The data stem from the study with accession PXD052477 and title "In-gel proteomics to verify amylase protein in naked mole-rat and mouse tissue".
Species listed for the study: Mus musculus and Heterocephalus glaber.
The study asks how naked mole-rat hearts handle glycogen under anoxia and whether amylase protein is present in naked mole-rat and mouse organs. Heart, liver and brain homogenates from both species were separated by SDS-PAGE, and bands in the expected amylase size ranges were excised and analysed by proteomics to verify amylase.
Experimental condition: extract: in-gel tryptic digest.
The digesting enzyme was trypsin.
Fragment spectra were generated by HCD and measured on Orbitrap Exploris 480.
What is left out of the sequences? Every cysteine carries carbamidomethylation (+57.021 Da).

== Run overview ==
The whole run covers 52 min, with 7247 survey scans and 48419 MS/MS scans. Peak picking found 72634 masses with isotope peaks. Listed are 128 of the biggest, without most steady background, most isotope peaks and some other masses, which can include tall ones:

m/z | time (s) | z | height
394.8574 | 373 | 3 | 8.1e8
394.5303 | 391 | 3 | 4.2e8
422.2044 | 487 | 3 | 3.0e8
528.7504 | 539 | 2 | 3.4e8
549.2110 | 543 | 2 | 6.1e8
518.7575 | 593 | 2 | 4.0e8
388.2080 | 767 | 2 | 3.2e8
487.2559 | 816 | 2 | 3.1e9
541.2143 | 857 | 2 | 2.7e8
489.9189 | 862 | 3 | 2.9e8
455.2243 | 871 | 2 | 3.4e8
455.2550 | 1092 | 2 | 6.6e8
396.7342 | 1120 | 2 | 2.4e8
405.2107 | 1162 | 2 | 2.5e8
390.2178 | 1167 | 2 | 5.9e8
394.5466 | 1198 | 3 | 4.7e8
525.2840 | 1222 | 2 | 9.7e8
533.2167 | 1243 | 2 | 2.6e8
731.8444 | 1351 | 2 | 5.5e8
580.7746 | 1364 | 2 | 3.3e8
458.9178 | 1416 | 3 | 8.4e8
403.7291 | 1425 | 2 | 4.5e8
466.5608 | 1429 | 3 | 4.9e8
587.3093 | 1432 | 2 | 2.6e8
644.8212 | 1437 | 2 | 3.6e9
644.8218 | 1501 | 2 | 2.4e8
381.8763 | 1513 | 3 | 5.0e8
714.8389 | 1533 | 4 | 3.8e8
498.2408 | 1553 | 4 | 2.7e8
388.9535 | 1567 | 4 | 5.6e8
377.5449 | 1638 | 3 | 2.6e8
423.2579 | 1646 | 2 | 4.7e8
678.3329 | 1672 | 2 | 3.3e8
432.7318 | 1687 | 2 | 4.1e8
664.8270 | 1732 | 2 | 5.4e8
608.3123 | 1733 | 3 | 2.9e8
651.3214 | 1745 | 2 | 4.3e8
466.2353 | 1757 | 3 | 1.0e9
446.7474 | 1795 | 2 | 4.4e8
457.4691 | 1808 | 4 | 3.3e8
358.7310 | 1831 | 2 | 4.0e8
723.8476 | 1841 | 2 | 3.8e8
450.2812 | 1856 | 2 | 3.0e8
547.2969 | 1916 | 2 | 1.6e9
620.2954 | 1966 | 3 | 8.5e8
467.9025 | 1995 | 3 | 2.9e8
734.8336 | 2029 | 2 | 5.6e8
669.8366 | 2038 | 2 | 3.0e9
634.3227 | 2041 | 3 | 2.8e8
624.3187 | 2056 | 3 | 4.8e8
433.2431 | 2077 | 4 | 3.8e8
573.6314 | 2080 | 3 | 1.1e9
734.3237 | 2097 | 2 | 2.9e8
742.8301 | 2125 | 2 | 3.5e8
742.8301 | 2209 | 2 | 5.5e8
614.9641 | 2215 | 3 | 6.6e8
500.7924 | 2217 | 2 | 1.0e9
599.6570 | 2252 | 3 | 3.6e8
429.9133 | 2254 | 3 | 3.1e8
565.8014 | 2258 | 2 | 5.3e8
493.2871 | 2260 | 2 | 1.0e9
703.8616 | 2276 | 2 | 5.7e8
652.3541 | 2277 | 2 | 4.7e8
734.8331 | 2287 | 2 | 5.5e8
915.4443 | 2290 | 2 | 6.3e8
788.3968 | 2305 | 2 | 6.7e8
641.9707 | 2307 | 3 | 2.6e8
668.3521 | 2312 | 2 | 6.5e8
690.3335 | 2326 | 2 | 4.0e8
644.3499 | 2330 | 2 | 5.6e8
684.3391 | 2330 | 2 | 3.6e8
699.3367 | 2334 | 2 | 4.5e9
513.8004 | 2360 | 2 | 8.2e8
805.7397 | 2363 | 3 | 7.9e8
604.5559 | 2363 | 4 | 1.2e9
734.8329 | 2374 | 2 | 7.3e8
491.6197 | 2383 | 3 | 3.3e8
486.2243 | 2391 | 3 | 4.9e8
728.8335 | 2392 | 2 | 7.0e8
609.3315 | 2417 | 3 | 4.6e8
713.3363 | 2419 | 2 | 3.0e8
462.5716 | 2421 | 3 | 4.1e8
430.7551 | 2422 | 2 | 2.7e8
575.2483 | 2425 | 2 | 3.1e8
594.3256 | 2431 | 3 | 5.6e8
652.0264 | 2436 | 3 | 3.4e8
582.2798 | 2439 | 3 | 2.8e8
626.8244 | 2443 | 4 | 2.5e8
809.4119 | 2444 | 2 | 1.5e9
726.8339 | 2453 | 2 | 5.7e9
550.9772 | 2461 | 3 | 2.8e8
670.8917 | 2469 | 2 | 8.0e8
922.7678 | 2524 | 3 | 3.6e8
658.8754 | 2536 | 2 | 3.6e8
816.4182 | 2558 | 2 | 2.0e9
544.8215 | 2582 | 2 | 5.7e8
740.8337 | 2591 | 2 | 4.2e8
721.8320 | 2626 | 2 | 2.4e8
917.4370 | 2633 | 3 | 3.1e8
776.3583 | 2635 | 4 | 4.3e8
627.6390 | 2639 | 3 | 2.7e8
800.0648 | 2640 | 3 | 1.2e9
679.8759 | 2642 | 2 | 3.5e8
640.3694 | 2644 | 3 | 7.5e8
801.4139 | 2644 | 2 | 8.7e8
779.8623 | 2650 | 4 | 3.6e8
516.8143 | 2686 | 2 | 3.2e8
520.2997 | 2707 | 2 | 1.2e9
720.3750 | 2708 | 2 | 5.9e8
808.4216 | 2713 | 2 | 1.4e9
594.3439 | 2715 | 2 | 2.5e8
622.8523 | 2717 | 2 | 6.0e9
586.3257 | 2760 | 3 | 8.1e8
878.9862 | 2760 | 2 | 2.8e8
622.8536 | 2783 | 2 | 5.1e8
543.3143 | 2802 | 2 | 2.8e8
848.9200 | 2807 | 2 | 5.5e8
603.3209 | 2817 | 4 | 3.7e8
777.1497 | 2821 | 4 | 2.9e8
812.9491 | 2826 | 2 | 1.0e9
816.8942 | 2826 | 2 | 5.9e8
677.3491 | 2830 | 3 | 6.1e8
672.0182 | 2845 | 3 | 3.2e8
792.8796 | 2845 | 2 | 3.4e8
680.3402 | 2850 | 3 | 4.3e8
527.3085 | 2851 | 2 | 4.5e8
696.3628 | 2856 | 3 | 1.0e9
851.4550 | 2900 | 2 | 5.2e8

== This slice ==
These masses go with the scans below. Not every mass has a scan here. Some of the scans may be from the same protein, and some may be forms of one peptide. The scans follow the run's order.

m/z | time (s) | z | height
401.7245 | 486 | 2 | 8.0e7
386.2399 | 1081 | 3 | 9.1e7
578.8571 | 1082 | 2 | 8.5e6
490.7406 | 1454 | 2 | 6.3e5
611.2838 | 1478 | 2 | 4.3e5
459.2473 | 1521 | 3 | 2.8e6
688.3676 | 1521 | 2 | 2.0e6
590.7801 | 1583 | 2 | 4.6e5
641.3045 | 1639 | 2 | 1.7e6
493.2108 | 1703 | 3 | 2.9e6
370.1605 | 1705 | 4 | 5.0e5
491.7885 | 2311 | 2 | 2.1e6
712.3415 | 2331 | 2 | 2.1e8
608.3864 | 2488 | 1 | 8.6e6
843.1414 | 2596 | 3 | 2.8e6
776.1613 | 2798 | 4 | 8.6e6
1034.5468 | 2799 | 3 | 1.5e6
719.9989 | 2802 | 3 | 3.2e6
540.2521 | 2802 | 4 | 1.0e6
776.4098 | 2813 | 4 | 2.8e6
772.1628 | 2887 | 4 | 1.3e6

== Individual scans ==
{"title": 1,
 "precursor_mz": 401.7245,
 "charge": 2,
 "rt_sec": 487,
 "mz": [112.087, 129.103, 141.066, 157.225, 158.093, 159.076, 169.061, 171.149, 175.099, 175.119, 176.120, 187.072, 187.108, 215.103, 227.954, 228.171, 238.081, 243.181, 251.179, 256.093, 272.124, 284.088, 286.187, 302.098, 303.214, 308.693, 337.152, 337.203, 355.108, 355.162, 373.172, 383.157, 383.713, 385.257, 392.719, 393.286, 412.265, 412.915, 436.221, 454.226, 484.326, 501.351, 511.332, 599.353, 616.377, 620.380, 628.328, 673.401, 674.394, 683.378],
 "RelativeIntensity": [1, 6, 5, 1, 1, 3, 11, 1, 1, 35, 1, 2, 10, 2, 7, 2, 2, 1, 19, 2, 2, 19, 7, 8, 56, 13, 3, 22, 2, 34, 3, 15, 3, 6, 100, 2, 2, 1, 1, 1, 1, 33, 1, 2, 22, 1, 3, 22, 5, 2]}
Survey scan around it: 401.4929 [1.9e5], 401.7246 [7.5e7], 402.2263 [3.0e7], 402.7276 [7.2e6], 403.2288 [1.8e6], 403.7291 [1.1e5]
Ions assigned:
ion	m/z
immonium R-NH3	112.087
y1-NH3	158.093
a2	159.076
b2-H2O	169.061
y1	175.119
y1 iso1	176.120
b2	187.072
DV-CO internal	187.108
DV internal	215.103
VK internal	228.171
y4 2+	251.179
GDV internal	272.124
b3-H2O	284.088
y2-NH3	286.187
b3	302.098
y2	303.214
y5 2+	308.693
y6 2+	337.203
b4-H2O	383.157
y3-NH3	385.257
precursor-H2O 2+	392.719
y4-NH3	484.326
y4	501.351
y5-NH3	599.353
y5	616.377
b6	628.328
y6	673.401
Best candidate: EGDVVKR
Certainty: confident, 98%
Competing matches: -

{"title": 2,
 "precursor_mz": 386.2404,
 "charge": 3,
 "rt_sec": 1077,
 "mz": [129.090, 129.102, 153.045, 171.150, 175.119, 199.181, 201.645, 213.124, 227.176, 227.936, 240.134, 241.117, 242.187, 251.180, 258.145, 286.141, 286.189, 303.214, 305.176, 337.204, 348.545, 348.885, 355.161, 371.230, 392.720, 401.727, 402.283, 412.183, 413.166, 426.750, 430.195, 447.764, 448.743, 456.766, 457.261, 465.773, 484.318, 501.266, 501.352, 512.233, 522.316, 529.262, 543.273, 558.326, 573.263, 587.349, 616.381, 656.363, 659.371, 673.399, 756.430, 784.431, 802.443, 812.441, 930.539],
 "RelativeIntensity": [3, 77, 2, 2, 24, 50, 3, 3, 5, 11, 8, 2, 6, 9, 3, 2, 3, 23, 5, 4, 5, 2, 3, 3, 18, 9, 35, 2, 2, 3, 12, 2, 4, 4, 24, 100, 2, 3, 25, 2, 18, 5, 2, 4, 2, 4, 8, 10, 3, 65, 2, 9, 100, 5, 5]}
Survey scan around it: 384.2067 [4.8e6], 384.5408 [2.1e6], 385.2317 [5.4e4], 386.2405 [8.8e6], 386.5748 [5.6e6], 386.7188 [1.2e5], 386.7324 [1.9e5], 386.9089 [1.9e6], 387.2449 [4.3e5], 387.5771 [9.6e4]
Relative to scan 1, the neutral mass is about 354.26 Da heavier. Recurring here: that scan's y1, y2, y4, y4 2+, y5, y6 and y6 2+. Shifted by that mass: that scan's b3 to 656.363 (b6 here).
Ions assigned:
ion	m/z
y1	175.119
a2	199.181
y3 2+	201.645
b2	227.176
KE-H2O internal	240.134
IK internal	242.187
y4 2+	251.180
KE internal	258.145
y2-NH3	286.189
y2	303.214
y6 2+	337.204
y9 3+	348.545
IKE internal	371.230
y7-H2O 2+	392.720
y7 2+	401.727
y3	402.283
KEGD internal	430.195
y8-H2O 2+	456.766
y8-NH3 2+	457.261
y8 2+	465.773
b4	484.318
y4	501.352
y9 2+	522.316
y5	616.381
b6	656.363
y6	673.399
y7-H2O	784.431
y7	802.443
y8	930.539
Best candidate: LIKEGDVVKR
Certainty: confident, 99%
Competing matches: -

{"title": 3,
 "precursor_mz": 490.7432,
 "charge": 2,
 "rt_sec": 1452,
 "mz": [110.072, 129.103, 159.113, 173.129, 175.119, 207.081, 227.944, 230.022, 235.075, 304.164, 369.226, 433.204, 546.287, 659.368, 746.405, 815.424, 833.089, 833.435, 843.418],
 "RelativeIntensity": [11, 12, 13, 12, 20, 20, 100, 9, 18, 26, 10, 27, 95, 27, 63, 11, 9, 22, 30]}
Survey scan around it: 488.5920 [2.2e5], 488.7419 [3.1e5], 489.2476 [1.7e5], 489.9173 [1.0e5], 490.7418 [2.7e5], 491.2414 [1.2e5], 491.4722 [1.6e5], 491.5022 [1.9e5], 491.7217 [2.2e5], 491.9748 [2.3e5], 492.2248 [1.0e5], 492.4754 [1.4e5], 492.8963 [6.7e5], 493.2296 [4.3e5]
Ions assigned:
ion	m/z
y1	175.119
a2	207.081
b2	235.075
y2	304.164
y3	433.204
y4	546.287
y5	659.368
y6	746.405
y7-H2O	815.424
y7	833.435
Best candidate: M(ox)SSILEER
Certainty: probable, 90%
Competing matches: -

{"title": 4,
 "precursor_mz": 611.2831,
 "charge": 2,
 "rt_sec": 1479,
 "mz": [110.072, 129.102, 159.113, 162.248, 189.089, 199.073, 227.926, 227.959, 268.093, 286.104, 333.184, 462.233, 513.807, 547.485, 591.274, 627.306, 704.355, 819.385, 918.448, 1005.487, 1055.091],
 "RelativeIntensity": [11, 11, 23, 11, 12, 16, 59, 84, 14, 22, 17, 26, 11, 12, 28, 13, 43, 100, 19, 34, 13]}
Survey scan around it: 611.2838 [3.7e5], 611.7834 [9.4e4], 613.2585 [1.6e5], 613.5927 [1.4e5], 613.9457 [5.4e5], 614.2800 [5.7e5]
Ions assigned:
ion	m/z
a2	189.089
b2-H2O	199.073
b3-H2O	286.104
y3	333.184
y4	462.233
y5	591.274
y6	704.355
y7	819.385
y8	918.448
y9	1005.487
Best candidate: DTSVDLEETGR
Certainty: confident, 99%
Competing matches: -

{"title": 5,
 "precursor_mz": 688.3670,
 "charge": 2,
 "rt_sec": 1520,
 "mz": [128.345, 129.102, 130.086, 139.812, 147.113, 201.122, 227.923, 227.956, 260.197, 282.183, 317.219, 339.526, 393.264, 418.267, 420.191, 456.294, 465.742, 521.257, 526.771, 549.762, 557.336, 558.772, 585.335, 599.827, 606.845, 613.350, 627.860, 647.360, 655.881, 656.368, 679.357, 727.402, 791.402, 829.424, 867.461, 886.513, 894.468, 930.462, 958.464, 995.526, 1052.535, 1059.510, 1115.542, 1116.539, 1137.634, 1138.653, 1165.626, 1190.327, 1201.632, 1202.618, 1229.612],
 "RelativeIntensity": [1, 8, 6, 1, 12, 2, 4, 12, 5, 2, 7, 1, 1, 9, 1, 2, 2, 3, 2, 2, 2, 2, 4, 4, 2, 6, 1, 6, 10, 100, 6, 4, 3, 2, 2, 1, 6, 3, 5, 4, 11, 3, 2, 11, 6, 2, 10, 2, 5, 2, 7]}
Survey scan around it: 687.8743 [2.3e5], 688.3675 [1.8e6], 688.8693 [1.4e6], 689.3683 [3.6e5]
Ions assigned:
ion	m/z
y1-H2O	129.102
y1-NH3	130.086
y1	147.113
b2	201.122
y2	260.197
b3-H2O	282.183
y3	317.219
y4	418.267
b4	456.294
b9-H2O 2+	521.257
b10-H2O 2+	549.762
b10 2+	558.772
b5	585.335
precursor-CH4SO 2+	656.368
precursor-H2O 2+	679.357
y7-CH4SO	727.402
y7	791.402
b7	829.424
b8-CH4SO	894.468
b8	958.464
b10-CH4SO	1052.535
b9	1059.510
b10	1116.539
b11-CH4SO	1165.626
a11	1201.632
b11	1229.612
Best candidate: ISVREPM(ox)Q(deam)TGIK
Certainty: probable, 95%
Competing matches: -

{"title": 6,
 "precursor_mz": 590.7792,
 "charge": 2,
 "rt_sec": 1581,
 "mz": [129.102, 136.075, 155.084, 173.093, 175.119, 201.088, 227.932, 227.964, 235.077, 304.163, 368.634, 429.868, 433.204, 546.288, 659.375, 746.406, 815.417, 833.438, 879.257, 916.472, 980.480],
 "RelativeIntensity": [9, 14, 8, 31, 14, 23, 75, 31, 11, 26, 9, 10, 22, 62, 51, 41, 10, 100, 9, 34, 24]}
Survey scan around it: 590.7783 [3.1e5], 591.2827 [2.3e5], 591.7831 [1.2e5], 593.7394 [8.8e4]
Compared with scan 3, this peptide measures about 200.07 Da heavier. Shared peaks include that scan's y1, y2, y3, y4, y5, y6 and y7.
Ions assigned:
ion	m/z
a2	173.093
y1	175.119
b2	201.088
M(ox)S internal	235.077
y2	304.163
y3	433.204
y4	546.288
y5	659.375
y6	746.406
y7	833.438
y8-CH4SO	916.472
y8	980.480
Best candidate: AEM(ox)SSILEER
Certainty: confident, 99%
Competing matches: -

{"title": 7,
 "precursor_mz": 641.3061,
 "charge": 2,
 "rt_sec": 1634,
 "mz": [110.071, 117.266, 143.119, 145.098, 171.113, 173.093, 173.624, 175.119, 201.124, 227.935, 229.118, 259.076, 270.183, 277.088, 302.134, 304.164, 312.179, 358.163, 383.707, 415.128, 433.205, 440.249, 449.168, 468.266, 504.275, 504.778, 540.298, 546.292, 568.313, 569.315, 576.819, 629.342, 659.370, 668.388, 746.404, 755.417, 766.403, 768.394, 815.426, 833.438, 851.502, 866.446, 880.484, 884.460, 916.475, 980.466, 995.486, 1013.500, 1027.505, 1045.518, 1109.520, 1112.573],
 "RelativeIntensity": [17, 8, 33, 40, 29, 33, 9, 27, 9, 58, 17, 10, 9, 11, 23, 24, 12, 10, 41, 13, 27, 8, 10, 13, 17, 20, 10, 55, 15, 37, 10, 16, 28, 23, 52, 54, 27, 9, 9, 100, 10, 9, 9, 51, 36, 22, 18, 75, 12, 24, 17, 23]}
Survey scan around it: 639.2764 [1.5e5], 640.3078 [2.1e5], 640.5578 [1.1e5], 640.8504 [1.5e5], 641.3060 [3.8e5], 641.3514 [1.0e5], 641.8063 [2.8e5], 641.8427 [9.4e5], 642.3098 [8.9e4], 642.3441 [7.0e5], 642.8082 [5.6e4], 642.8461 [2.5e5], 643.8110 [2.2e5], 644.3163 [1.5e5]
Relative to scan 6, the neutral mass is about 101.05 Da heavier. The peaks in common include that scan's y1, y2, y3, y4, y5, y6, y7 and y8. Shifted by that mass: scan 6's b2 to 302.134 (b3 here).
Ions assigned:
ion	m/z
a2	145.098
b2	173.093
y1	175.119
b3	302.134
y2	304.164
y3	433.205
b4	449.168
y4	546.292
y5	659.370
y6	746.404
y7-H2O	815.426
y7	833.438
y8-CH4SO	916.475
y8	980.466
y9-CH4SO	1045.518
y9	1109.520
Best candidate: TAEM(ox)SSILEER
Certainty: confident, 99%
Competing matches: -

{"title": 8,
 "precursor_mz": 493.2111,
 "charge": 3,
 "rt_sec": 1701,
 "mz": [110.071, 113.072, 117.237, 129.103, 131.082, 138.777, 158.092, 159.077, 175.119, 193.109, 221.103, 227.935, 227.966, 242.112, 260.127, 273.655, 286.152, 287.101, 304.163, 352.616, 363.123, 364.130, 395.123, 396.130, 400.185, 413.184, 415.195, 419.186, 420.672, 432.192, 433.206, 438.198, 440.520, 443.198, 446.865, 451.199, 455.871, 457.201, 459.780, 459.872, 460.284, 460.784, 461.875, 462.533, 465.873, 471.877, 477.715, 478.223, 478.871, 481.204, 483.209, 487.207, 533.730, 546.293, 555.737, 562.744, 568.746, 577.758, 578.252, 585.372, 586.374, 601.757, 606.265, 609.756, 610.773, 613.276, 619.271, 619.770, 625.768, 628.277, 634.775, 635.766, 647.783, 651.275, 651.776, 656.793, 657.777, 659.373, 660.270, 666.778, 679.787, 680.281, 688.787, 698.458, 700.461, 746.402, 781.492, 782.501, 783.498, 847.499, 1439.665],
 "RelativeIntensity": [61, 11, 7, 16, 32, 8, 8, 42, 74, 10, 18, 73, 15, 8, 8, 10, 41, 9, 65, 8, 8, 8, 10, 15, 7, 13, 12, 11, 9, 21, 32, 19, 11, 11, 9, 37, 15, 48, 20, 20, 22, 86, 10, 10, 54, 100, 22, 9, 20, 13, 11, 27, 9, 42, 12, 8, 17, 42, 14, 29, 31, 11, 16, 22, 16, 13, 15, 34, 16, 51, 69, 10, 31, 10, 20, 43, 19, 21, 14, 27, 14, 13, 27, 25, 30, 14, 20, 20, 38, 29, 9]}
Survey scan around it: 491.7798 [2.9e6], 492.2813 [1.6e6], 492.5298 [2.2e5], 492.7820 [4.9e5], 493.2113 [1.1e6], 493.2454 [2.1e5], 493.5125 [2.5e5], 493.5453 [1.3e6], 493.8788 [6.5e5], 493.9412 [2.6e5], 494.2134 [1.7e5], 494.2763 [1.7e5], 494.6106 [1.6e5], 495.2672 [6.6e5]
Compared with scan 7, this peptide measures about 196.01 Da heavier. The peaks in common include scan 7's y1, y2, y3, y4, y5 and y6.
Ions assigned:
ion	m/z
a2	131.082
y1-NH3	158.092
b2	159.077
y1	175.119
b3-H2O	242.112
b3	260.127
y2-H2O	286.152
y2	304.163
y3-H2O	415.195
y3	433.206
y11 3+	440.520
precursor-CH4SO 3+	471.877
precursor-H2O 3+	487.207
y4	546.293
y10-CH4SO 2+	577.758
y10 2+	609.756
y11-CH4SO 2+	628.277
y11-H2O 2+	651.275
y12-CH4SO 2+	656.793
y5	659.373
y11 2+	660.270
y12-H2O 2+	679.787
y12-NH3 2+	680.281
y12 2+	688.787
y6	746.402
Best candidate: TGTAEM(ox)SSILEER, carrying a calcium ion in place of two protons (+37.947 Da) at an undetermined site
Certainty: probable, 90%
Competing matches: -

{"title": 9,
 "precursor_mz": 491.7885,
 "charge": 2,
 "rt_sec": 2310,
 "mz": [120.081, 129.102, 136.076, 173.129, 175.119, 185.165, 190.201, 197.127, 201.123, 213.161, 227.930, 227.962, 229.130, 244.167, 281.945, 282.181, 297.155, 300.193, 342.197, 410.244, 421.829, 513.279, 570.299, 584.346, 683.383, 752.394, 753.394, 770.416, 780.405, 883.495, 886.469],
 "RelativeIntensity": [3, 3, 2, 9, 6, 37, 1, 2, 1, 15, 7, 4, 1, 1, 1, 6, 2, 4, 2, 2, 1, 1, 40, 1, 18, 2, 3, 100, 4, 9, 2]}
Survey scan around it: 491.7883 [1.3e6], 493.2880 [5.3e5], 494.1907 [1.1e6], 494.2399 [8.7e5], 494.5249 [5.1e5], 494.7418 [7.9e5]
Ions assigned:
ion	m/z
LS-CO internal	173.129
y1	175.119
a2	185.165
LS internal	201.123
b2	213.161
y2-NH3	229.130
b3-H2O	282.181
b3	300.193
y7 2+	342.197
y5	513.279
y6	570.299
y7	683.383
y8-NH3	753.394
y8	770.416
y9	883.495
Best candidate: VLSIGD(-h2o)GIAR
Certainty: probable, 85%
Competing matches: something unlisted - unlikely, 15%

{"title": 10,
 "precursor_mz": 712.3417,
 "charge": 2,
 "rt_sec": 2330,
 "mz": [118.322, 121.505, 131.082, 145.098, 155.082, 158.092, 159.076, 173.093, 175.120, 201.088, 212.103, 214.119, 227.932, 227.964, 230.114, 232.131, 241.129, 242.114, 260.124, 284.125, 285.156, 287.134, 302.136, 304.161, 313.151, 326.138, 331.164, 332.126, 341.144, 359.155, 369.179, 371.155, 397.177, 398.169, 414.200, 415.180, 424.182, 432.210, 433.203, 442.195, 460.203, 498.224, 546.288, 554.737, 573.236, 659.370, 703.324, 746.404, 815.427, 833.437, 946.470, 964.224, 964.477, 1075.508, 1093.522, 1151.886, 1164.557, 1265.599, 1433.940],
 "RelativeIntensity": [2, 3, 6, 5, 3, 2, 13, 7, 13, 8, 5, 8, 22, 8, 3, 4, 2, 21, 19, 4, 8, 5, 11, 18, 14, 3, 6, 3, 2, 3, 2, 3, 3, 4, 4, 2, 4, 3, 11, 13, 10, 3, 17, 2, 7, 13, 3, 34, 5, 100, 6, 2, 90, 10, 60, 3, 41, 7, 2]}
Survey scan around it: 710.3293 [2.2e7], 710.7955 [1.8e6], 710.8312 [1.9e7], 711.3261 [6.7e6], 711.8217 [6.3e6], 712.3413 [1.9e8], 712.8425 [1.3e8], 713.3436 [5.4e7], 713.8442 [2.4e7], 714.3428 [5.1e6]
Against scan 8, the neutral mass is about 53.94 Da lighter. Recurring here: that scan's b2, b3, y1, y2, y3, y4, y5 and y6.
Ions assigned:
ion	m/z
a2	131.082
TA-CO internal	145.098
TA-H2O internal	155.082
y1-NH3	158.092
b2	159.076
TA internal	173.093
y1	175.120
AE internal	201.088
GTA-H2O internal	212.103
GTA internal	230.114
a3	232.131
b3-H2O	242.114
b3	260.124
TAE-H2O internal	284.125
y2-NH3	287.134
TAE internal	302.136
y2	304.161
b4-H2O	313.151
b4	331.164
AEM internal	332.126
GTAE internal	359.155
a5	432.210
y3	433.203
b5-H2O	442.195
b5	460.203
y4	546.288
b6-H2O	573.236
y5	659.370
y6	746.404
y7-H2O	815.427
y7	833.437
y8-H2O	946.470
y8	964.477
y9-H2O	1075.508
y9	1093.522
y10	1164.557
y11	1265.599
Best candidate: TGTAEMSSILEER
Certainty: confident, 99%
Competing matches: -

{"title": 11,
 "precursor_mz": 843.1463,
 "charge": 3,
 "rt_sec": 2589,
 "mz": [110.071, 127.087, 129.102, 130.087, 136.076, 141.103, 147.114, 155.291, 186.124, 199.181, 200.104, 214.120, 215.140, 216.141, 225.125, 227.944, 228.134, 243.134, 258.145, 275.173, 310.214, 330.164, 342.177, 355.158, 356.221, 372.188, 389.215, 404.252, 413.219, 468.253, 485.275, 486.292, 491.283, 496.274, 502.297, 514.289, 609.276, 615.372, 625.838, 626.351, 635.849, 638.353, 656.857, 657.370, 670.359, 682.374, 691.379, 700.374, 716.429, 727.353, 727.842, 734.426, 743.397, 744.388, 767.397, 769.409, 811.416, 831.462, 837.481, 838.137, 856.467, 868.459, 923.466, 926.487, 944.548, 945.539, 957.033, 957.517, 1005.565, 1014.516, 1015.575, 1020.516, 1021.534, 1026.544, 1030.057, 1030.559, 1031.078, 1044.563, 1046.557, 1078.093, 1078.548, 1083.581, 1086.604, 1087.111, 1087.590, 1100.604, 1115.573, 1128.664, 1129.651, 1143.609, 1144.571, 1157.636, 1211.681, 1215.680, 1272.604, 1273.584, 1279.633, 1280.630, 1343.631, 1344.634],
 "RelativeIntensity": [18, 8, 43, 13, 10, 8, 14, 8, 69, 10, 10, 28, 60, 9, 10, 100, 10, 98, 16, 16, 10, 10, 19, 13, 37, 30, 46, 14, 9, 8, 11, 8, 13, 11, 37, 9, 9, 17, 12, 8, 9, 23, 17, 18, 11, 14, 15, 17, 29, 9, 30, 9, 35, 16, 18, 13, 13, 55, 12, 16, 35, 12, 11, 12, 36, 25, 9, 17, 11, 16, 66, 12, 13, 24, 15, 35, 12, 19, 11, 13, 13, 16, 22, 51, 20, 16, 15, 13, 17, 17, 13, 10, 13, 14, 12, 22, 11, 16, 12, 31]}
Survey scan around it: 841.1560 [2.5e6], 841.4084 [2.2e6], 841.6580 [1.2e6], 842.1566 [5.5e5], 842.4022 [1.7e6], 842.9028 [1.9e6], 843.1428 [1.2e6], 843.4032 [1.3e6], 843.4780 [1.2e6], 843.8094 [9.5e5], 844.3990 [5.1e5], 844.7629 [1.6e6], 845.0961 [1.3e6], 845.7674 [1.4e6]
Ions assigned:
ion	m/z
y1-H2O	129.102
y1-NH3	130.087
y1	147.114
a2	215.140
b2-H2O	225.125
b2	243.134
y2-NH3	258.145
y2	275.173
IDT internal	330.164
b3	356.221
y3-NH3	372.188
y3	389.215
y4-NH3	485.275
y4	502.297
y5	615.372
b12 2+	656.857
b13-H2O 2+	691.379
b13 2+	700.374
y6	716.429
y7	831.462
precursor-NH3 3+	837.481
y8	944.548
b18 2+	957.033
y9	1015.575
y19-NH3 2+	1021.534
b9	1026.544
y19 2+	1030.057
y19 2+ iso1	1030.559
y20-NH3 2+	1078.093
b10	1083.581
y20 2+	1086.604
y20 2+ iso1	1087.111
y10	1128.664
b11	1211.681
y11	1215.680
Best candidate: ELIIGDRQTGKTSIAIDTIINQK
Certainty: confident, 99%
Competing matches: -
Likely interfering peptide: NVQAEEM(ox)VEFSSGLK, charge 2, m/z 842.40; its peaks: b2 214.120, b3 342.177, y4 404.252, y5 491.283, y6 638.353, y7 767.397

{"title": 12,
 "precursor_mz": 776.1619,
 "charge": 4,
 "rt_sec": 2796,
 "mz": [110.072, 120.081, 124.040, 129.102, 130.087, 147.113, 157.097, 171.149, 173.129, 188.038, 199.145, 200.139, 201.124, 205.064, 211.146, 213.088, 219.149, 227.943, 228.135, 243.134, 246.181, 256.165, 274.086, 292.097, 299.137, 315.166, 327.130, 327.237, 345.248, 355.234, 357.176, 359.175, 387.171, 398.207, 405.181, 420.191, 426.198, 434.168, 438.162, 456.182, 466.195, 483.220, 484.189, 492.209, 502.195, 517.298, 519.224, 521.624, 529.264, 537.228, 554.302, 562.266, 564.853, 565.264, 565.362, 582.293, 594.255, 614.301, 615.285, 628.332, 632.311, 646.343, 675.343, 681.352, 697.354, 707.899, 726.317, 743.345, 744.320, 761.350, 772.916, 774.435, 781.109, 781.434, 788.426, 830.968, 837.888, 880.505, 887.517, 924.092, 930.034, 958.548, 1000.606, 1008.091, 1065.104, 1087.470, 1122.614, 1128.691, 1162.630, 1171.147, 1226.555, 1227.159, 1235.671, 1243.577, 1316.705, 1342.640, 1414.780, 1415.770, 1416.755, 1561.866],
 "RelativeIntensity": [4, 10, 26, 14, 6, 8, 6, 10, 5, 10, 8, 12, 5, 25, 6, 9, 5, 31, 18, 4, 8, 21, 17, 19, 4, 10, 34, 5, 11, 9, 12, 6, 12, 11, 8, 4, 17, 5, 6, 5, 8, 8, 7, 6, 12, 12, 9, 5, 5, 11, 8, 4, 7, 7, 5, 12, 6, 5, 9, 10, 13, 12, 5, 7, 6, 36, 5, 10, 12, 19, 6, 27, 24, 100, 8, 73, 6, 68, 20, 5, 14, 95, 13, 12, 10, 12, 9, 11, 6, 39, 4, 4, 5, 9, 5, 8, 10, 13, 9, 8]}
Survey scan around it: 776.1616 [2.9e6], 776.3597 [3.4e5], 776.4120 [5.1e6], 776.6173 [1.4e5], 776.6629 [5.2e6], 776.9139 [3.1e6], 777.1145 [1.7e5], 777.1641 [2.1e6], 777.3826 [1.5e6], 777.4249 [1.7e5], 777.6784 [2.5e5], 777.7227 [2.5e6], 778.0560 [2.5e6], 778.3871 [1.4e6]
Ions assigned:
ion	m/z
immonium F	120.081
y1-H2O	129.102
y1-NH3	130.087
y1	147.113
VG internal	157.097
VV-CO internal	171.149
y3 2+	173.129
VV internal	199.145
LN-CO internal	200.139
SL internal	201.124
b2	205.064
PD internal	213.088
LN internal	228.135
LE internal	243.134
y2	246.181
VGV internal	256.165
b3-H2O	274.086
b3	292.097
y6-NH3 2+	315.166
PDN internal	327.130
y3	345.248
VGVV internal	355.234
NLE internal	357.176
b4-H2O	387.171
b4	405.181
PDNV internal	426.198
FGND internal	434.168
PDNVG internal	483.220
b5-NH3	502.195
y5	517.298
b5	519.224
y10 2+	564.853
PDNVGV internal	582.293
b6-H2O	614.301
b6-NH3	615.285
y6-H2O	628.332
b6	632.311
y6	646.343
b7-CH4SO	697.354
y13 2+	707.899
b7-H2O	743.345
b7-NH3	744.320
b7	761.350
y14-NH3 2+	772.916
y7	774.435
y22 3+	781.109
y14 2+	781.434
y15 2+	830.968
y16 2+	880.505
y8	887.517
y17 2+	930.034
y18 2+	958.548
y9	1000.606
y19 2+	1008.091
y20 2+	1065.104
b10	1087.470
y21 2+	1122.614
y10	1128.691
y22-NH3 2+	1162.630
y22 2+	1171.147
y23-NH3 2+	1227.159
y23 2+	1235.671
b12	1243.577
b13	1342.640
y13	1414.780
y14	1561.866
Best candidate: GM(ox)SLNLEPDNVGVVVFGNDKLIKEGDVVK
Certainty: confident, 99%
Competing matches: -

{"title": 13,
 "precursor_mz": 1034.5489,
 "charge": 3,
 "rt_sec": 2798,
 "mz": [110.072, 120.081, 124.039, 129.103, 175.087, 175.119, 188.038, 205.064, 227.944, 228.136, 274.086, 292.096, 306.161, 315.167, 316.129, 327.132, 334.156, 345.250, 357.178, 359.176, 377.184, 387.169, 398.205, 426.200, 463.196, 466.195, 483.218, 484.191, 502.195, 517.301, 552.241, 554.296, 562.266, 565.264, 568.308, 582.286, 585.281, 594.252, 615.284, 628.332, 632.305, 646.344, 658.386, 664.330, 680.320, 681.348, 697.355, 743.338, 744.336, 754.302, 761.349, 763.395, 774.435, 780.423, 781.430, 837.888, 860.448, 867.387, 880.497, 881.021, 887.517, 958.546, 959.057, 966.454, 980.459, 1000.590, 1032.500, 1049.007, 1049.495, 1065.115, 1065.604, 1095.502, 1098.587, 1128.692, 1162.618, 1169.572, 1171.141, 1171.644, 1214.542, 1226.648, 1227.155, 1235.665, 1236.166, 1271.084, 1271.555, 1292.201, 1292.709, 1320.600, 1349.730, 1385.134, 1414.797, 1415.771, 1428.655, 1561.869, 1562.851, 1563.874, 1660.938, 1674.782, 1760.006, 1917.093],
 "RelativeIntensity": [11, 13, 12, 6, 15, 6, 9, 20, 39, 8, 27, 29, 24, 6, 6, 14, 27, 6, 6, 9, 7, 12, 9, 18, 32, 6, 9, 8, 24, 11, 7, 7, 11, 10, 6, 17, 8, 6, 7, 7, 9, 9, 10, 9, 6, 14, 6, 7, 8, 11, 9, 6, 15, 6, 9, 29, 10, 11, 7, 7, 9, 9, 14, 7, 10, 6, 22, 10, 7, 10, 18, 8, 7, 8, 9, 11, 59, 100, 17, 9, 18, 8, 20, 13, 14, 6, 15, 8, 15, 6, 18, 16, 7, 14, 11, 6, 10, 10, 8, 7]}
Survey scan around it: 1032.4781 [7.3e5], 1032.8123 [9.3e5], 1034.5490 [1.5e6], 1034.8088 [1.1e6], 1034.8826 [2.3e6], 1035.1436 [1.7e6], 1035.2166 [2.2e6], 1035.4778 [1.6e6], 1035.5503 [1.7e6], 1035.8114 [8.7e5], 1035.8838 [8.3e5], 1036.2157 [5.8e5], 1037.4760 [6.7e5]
Same neutral mass as scan 12, at another charge and at about the same time. Shared peaks include that scan's y13, y14, y14 2+, y16 2+, y18 2+, y20 2+, y22 2+ and y23 2+.
Ions assigned:
ion	m/z
immonium F	120.081
y1-H2O	129.103
b2	205.064
b3-H2O	274.086
b3	292.096
y6-NH3 2+	315.167
PDN internal	327.132
y3	345.250
NLE internal	357.178
b4-H2O	387.169
PDNV internal	426.200
PDNVG internal	483.218
b5-NH3	502.195
y5	517.301
b6-CH4SO	568.308
PDNVGV internal	582.286
b6-NH3	615.284
y6-H2O	628.332
b6	632.305
y6	646.344
b7-CH4SO	697.355
b7-H2O	743.338
b7-NH3	744.336
b7	761.349
y7	774.435
y14 2+	781.430
y16 2+	880.497
y8	887.517
y18 2+	958.546
y9	1000.590
y20 2+	1065.115
y10	1128.692
y22-NH3 2+	1162.618
y22 2+	1171.141
y22 2+ iso1	1171.644
y23-H2O 2+	1226.648
y23-NH3 2+	1227.155
y23 2+	1235.665
y23 2+ iso1	1236.166
y24 2+	1292.201
y24 2+ iso1	1292.709
y13	1414.797
y14	1561.869
y15	1660.938
y16	1760.006
Best candidate: GM(ox)SLNLEPDNVGVVVFGNDKLIKEGDVVK
Certainty: confident, 99%
Competing matches: -

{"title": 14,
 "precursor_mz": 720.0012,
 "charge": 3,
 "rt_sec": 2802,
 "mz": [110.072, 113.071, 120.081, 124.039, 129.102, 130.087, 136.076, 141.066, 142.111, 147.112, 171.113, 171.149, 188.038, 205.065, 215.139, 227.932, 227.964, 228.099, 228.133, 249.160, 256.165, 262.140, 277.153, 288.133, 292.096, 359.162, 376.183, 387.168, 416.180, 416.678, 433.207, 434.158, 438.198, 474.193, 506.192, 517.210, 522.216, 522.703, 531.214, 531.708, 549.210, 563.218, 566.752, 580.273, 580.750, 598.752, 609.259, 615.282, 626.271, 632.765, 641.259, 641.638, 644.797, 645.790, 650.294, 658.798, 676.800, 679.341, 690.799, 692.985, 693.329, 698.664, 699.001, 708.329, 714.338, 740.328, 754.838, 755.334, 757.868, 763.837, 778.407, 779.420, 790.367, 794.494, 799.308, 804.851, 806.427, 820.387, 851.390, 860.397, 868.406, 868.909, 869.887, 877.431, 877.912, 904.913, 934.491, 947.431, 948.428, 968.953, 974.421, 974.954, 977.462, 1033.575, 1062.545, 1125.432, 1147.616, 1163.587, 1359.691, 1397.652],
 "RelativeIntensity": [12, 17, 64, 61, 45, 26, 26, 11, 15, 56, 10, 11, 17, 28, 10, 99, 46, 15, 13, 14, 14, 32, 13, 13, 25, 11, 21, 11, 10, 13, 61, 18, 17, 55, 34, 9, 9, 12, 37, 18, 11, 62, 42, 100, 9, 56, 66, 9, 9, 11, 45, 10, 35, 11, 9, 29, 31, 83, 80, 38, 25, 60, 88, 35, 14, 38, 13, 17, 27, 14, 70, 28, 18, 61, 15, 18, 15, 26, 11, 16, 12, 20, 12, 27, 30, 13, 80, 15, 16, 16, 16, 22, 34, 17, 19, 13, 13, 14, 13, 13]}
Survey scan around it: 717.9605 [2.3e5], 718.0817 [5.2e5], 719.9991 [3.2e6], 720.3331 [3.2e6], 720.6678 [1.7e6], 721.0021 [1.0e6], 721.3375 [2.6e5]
Relative to scan 12, this peptide measures about 943.64 Da lighter. Recurring here: that scan's b2, b3 and y1. Shifted by that mass, divided by the ion's charge: that scan's y23 2+ to 763.837 (y14 2+ here).
Ions assigned:
ion	m/z
immonium F	120.081
y1-H2O	129.102
y1-NH3	130.087
b2-CH4SO	141.066
y1	147.112
b2	205.065
b3-CH4SO	228.099
VGV internal	256.165
y2	262.140
b3	292.096
y3-NH3	359.162
y3	376.183
b4-H2O	387.168
y4-NH3	416.180
y4	433.207
y5	580.273
b6-NH3	615.282
y6	679.341
precursor-CH4SO 3+	698.664
precursor-CH4SO 3+ iso1	699.001
precursor-NH3 3+	714.338
y14-H2O 2+	754.838
y14-NH3 2+	755.334
y14 2+	763.837
y7	778.407
b7	799.308
y15 2+	820.387
y16-H2O 2+	868.406
y16-NH3 2+	868.909
y9	934.491
y18-NH3 2+	968.953
y18 2+	977.462
y10	1033.575
b10	1125.432
y11	1147.616
y13	1359.691
Best candidate: GM(ox)SLNLEPDNVGVVVFGNDK with a potassium ion in place of a proton (+37.956 Da) (unlocalised)
Certainty: probable, 90%
Competing matches: -

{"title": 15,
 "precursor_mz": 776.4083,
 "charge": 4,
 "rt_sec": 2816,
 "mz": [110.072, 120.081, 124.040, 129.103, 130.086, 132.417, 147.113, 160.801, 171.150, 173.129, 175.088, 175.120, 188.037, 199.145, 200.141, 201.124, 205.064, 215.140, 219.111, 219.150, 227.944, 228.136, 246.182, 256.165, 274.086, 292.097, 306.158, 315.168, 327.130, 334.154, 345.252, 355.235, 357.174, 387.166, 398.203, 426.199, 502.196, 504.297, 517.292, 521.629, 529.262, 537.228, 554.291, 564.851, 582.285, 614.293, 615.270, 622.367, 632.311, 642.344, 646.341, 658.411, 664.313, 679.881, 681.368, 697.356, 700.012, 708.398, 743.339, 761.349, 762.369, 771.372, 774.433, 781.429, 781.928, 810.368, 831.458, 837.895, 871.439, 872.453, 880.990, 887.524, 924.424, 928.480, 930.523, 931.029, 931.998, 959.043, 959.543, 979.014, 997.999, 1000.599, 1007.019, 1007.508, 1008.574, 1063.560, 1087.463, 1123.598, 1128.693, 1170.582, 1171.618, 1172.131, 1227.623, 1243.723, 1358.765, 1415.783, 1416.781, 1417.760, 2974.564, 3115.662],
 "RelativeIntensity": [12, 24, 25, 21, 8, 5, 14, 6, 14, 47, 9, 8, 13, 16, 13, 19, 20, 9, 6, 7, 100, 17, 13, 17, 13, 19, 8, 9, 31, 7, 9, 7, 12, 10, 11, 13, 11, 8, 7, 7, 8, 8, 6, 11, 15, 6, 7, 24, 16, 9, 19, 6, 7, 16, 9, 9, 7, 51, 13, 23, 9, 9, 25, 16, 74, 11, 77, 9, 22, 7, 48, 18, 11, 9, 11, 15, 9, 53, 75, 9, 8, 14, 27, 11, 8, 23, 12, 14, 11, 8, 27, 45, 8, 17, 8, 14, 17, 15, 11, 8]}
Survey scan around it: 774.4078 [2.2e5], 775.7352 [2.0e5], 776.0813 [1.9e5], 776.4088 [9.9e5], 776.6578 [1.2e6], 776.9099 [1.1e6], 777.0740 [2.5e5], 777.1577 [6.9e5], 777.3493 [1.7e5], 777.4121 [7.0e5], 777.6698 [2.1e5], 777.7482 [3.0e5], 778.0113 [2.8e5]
Compared with scan 13, the neutral mass is about 0.98 Da heavier. The peaks in common include scan 13's b7, y3, y5, y6, y7, y8, y9 and y10. Moved by the same mass, divided by the ion's charge: that scan's y13 to 1415.783, y14 2+ to 781.928, y16 2+ to 880.990, y18 2+ to 959.043, y22 2+ to 1171.618.
Ions assigned:
ion	m/z
immonium F	120.081
y1-H2O	129.103
y1-NH3	130.086
y1	147.113
VV-CO internal	171.150
y3 2+	173.129
VV internal	199.145
LN-CO internal	200.141
SL internal	201.124
b2	205.064
LN internal	228.136
y2	246.182
VGV internal	256.165
b3-H2O	274.086
b3	292.097
SLN internal	315.168
PDN internal	327.130
y3	345.252
VGVV internal	355.235
NLE internal	357.174
b4-H2O	387.166
PDNV internal	426.199
b5-NH3	502.196
y5	517.292
y14 3+	521.629
y10 2+	564.851
PDNVGV internal	582.285
b6-H2O	614.293
b6-NH3	615.270
y11 2+	622.367
b6	632.311
y6	646.341
y12 2+	679.881
b7-CH4SO	697.356
y13 2+	708.398
b7-H2O	743.339
b7	761.349
y7	774.433
y22 3+	781.429
y14 2+	781.928
y15 2+	831.458
y16 2+	880.990
y8	887.524
y17 2+	930.523
y17 2+ iso1	931.029
y18 2+	959.043
y18 2+ iso1	959.543
y9	1000.599
y19 2+	1008.574
b10	1087.463
y10	1128.693
y22 2+	1171.618
y23-NH3 2+	1227.623
y11	1243.723
y12	1358.765
y13	1415.783
y13 iso1	1416.781
Best candidate: GM(ox)SLNLEPDNVGVVVFGN(deam)DKLIKEGDVVK
Certainty: confident, 99%
Competing matches: -

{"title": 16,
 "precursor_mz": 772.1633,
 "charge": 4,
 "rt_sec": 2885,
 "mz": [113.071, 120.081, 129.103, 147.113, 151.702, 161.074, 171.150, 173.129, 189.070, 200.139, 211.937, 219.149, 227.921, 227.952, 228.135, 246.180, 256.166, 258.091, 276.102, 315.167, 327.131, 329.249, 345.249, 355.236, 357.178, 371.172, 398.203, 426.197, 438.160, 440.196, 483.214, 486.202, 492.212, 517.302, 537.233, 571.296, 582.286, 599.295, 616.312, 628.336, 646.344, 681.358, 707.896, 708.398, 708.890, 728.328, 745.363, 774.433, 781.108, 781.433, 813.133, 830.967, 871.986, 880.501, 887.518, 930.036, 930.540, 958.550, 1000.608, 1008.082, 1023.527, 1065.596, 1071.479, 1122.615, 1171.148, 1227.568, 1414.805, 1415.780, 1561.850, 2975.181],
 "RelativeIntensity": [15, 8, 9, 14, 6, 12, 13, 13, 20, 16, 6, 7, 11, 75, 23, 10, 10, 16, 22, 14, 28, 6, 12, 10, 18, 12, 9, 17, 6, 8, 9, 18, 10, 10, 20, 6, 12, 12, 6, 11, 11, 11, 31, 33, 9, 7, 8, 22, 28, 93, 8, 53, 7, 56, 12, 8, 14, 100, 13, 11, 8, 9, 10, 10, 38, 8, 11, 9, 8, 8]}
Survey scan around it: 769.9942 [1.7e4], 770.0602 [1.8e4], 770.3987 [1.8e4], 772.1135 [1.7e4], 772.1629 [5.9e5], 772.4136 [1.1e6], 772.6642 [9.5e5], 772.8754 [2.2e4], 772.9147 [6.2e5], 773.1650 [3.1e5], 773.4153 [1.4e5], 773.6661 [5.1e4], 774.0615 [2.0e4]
Against scan 12, the neutral mass is about 15.99 Da lighter. The peaks in common include that scan's y15 2+, y16 2+, y17 2+, y18 2+, y19 2+, y21 2+, y22 2+ and y22 3+. Moved by the same mass: scan 12's b2 to 189.070, b3 to 276.102, b6 to 616.312, b7 to 745.363, b10 to 1071.479.
Ions assigned:
ion	m/z
immonium F	120.081
y1-H2O	129.103
y1	147.113
a2	161.074
y3 2+	173.129
b2	189.070
LN-CO internal	200.139
LN internal	228.135
y2	246.180
VGV internal	256.166
b3-H2O	258.091
b3	276.102
SLN internal	315.167
PDN internal	327.131
y3	345.249
VGVV internal	355.236
NLE internal	357.178
b4-H2O	371.172
PDNV internal	426.197
b5-NH3	486.202
y5	517.302
PDNVGV internal	582.286
b6-NH3	599.295
b6	616.312
y6-H2O	628.336
y6	646.344
y13 2+	707.896
y13 2+ iso1	708.398
b7-NH3	728.328
b7	745.363
y7	774.433
y22 3+	781.108
y14 2+	781.433
y15 2+	830.967
y16-NH3 2+	871.986
y16 2+	880.501
y8	887.518
y17 2+	930.036
y17 2+ iso1	930.540
y18 2+	958.550
y9	1000.608
y19 2+	1008.082
b10	1071.479
y21 2+	1122.615
y22 2+	1171.148
b12	1227.568
y13	1414.805
y14	1561.850
Best candidate: GMSLNLEPDNVGVVVFGNDKLIKEGDVVK
Certainty: confident, 99%
Competing matches: -

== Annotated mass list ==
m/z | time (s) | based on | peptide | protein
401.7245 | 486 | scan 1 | EGDVVKR | Atp5f1a
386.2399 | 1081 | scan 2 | LIKEGDVVKR | Atp5f1a
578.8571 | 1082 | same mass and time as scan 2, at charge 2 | LIKEGDVVKR | Atp5f1a
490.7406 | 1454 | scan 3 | M(ox)SSILEER | Atp5f1a
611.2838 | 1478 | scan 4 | DTSVDLEETGR | Atp5f1a
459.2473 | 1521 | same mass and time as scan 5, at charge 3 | ISVREPM(ox)Q(deam)TGIK | Atp5f1a
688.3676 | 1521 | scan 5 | ISVREPM(ox)Q(deam)TGIK | Atp5f1a
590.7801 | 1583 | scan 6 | AEM(ox)SSILEER | Atp5f1a
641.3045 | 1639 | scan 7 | TAEM(ox)SSILEER | Atp5f1a
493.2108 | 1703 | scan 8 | TGTAEM(ox)SSILEER and a calcium ion in place of two protons (+37.947 Da), position not fixed by the fragments | Atp5f1a
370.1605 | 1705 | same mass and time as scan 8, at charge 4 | TGTAEM(ox)SSILEER with a calcium ion in place of two protons (+37.947 Da) (unlocalised) | Atp5f1a
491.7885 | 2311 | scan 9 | VLSIGD(-h2o)GIAR | Atp5f1a
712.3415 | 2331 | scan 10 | TGTAEMSSILEER | Atp5f1a
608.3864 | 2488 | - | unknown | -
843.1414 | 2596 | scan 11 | ELIIGDRQTGKTSIAIDTIINQK | Atp5f1a
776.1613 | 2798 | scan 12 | GM(ox)SLNLEPDNVGVVVFGNDKLIKEGDVVK | Atp5f1a
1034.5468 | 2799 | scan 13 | GM(ox)SLNLEPDNVGVVVFGNDKLIKEGDVVK | Atp5f1a
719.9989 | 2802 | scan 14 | GM(ox)SLNLEPDNVGVVVFGNDK plus a potassium ion in place of a proton (+37.956 Da), site not determined | Atp5f1a
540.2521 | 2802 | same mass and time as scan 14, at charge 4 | GM(ox)SLNLEPDNVGVVVFGNDK + a potassium ion in place of a proton (+37.956 Da) (site open) | Atp5f1a
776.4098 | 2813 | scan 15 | GM(ox)SLNLEPDNVGVVVFGN(deam)DKLIKEGDVVK | Atp5f1a
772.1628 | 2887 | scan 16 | GMSLNLEPDNVGVVVFGNDKLIKEGDVVK | Atp5f1a

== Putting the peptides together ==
- Scans 1, 2, 3, 4, 5, 6, 7, 8, 9, 10, 11, 12, 13, 14, 15 and 16: 12 peptides of ATP synthase F(1) complex subunit alpha, mitochondrial (Atp5f1a, Q03265, Mus musculus). These scans cover residues 46-58, 63-83, 104-133, 183-194 and 208-230 of its 553 residues.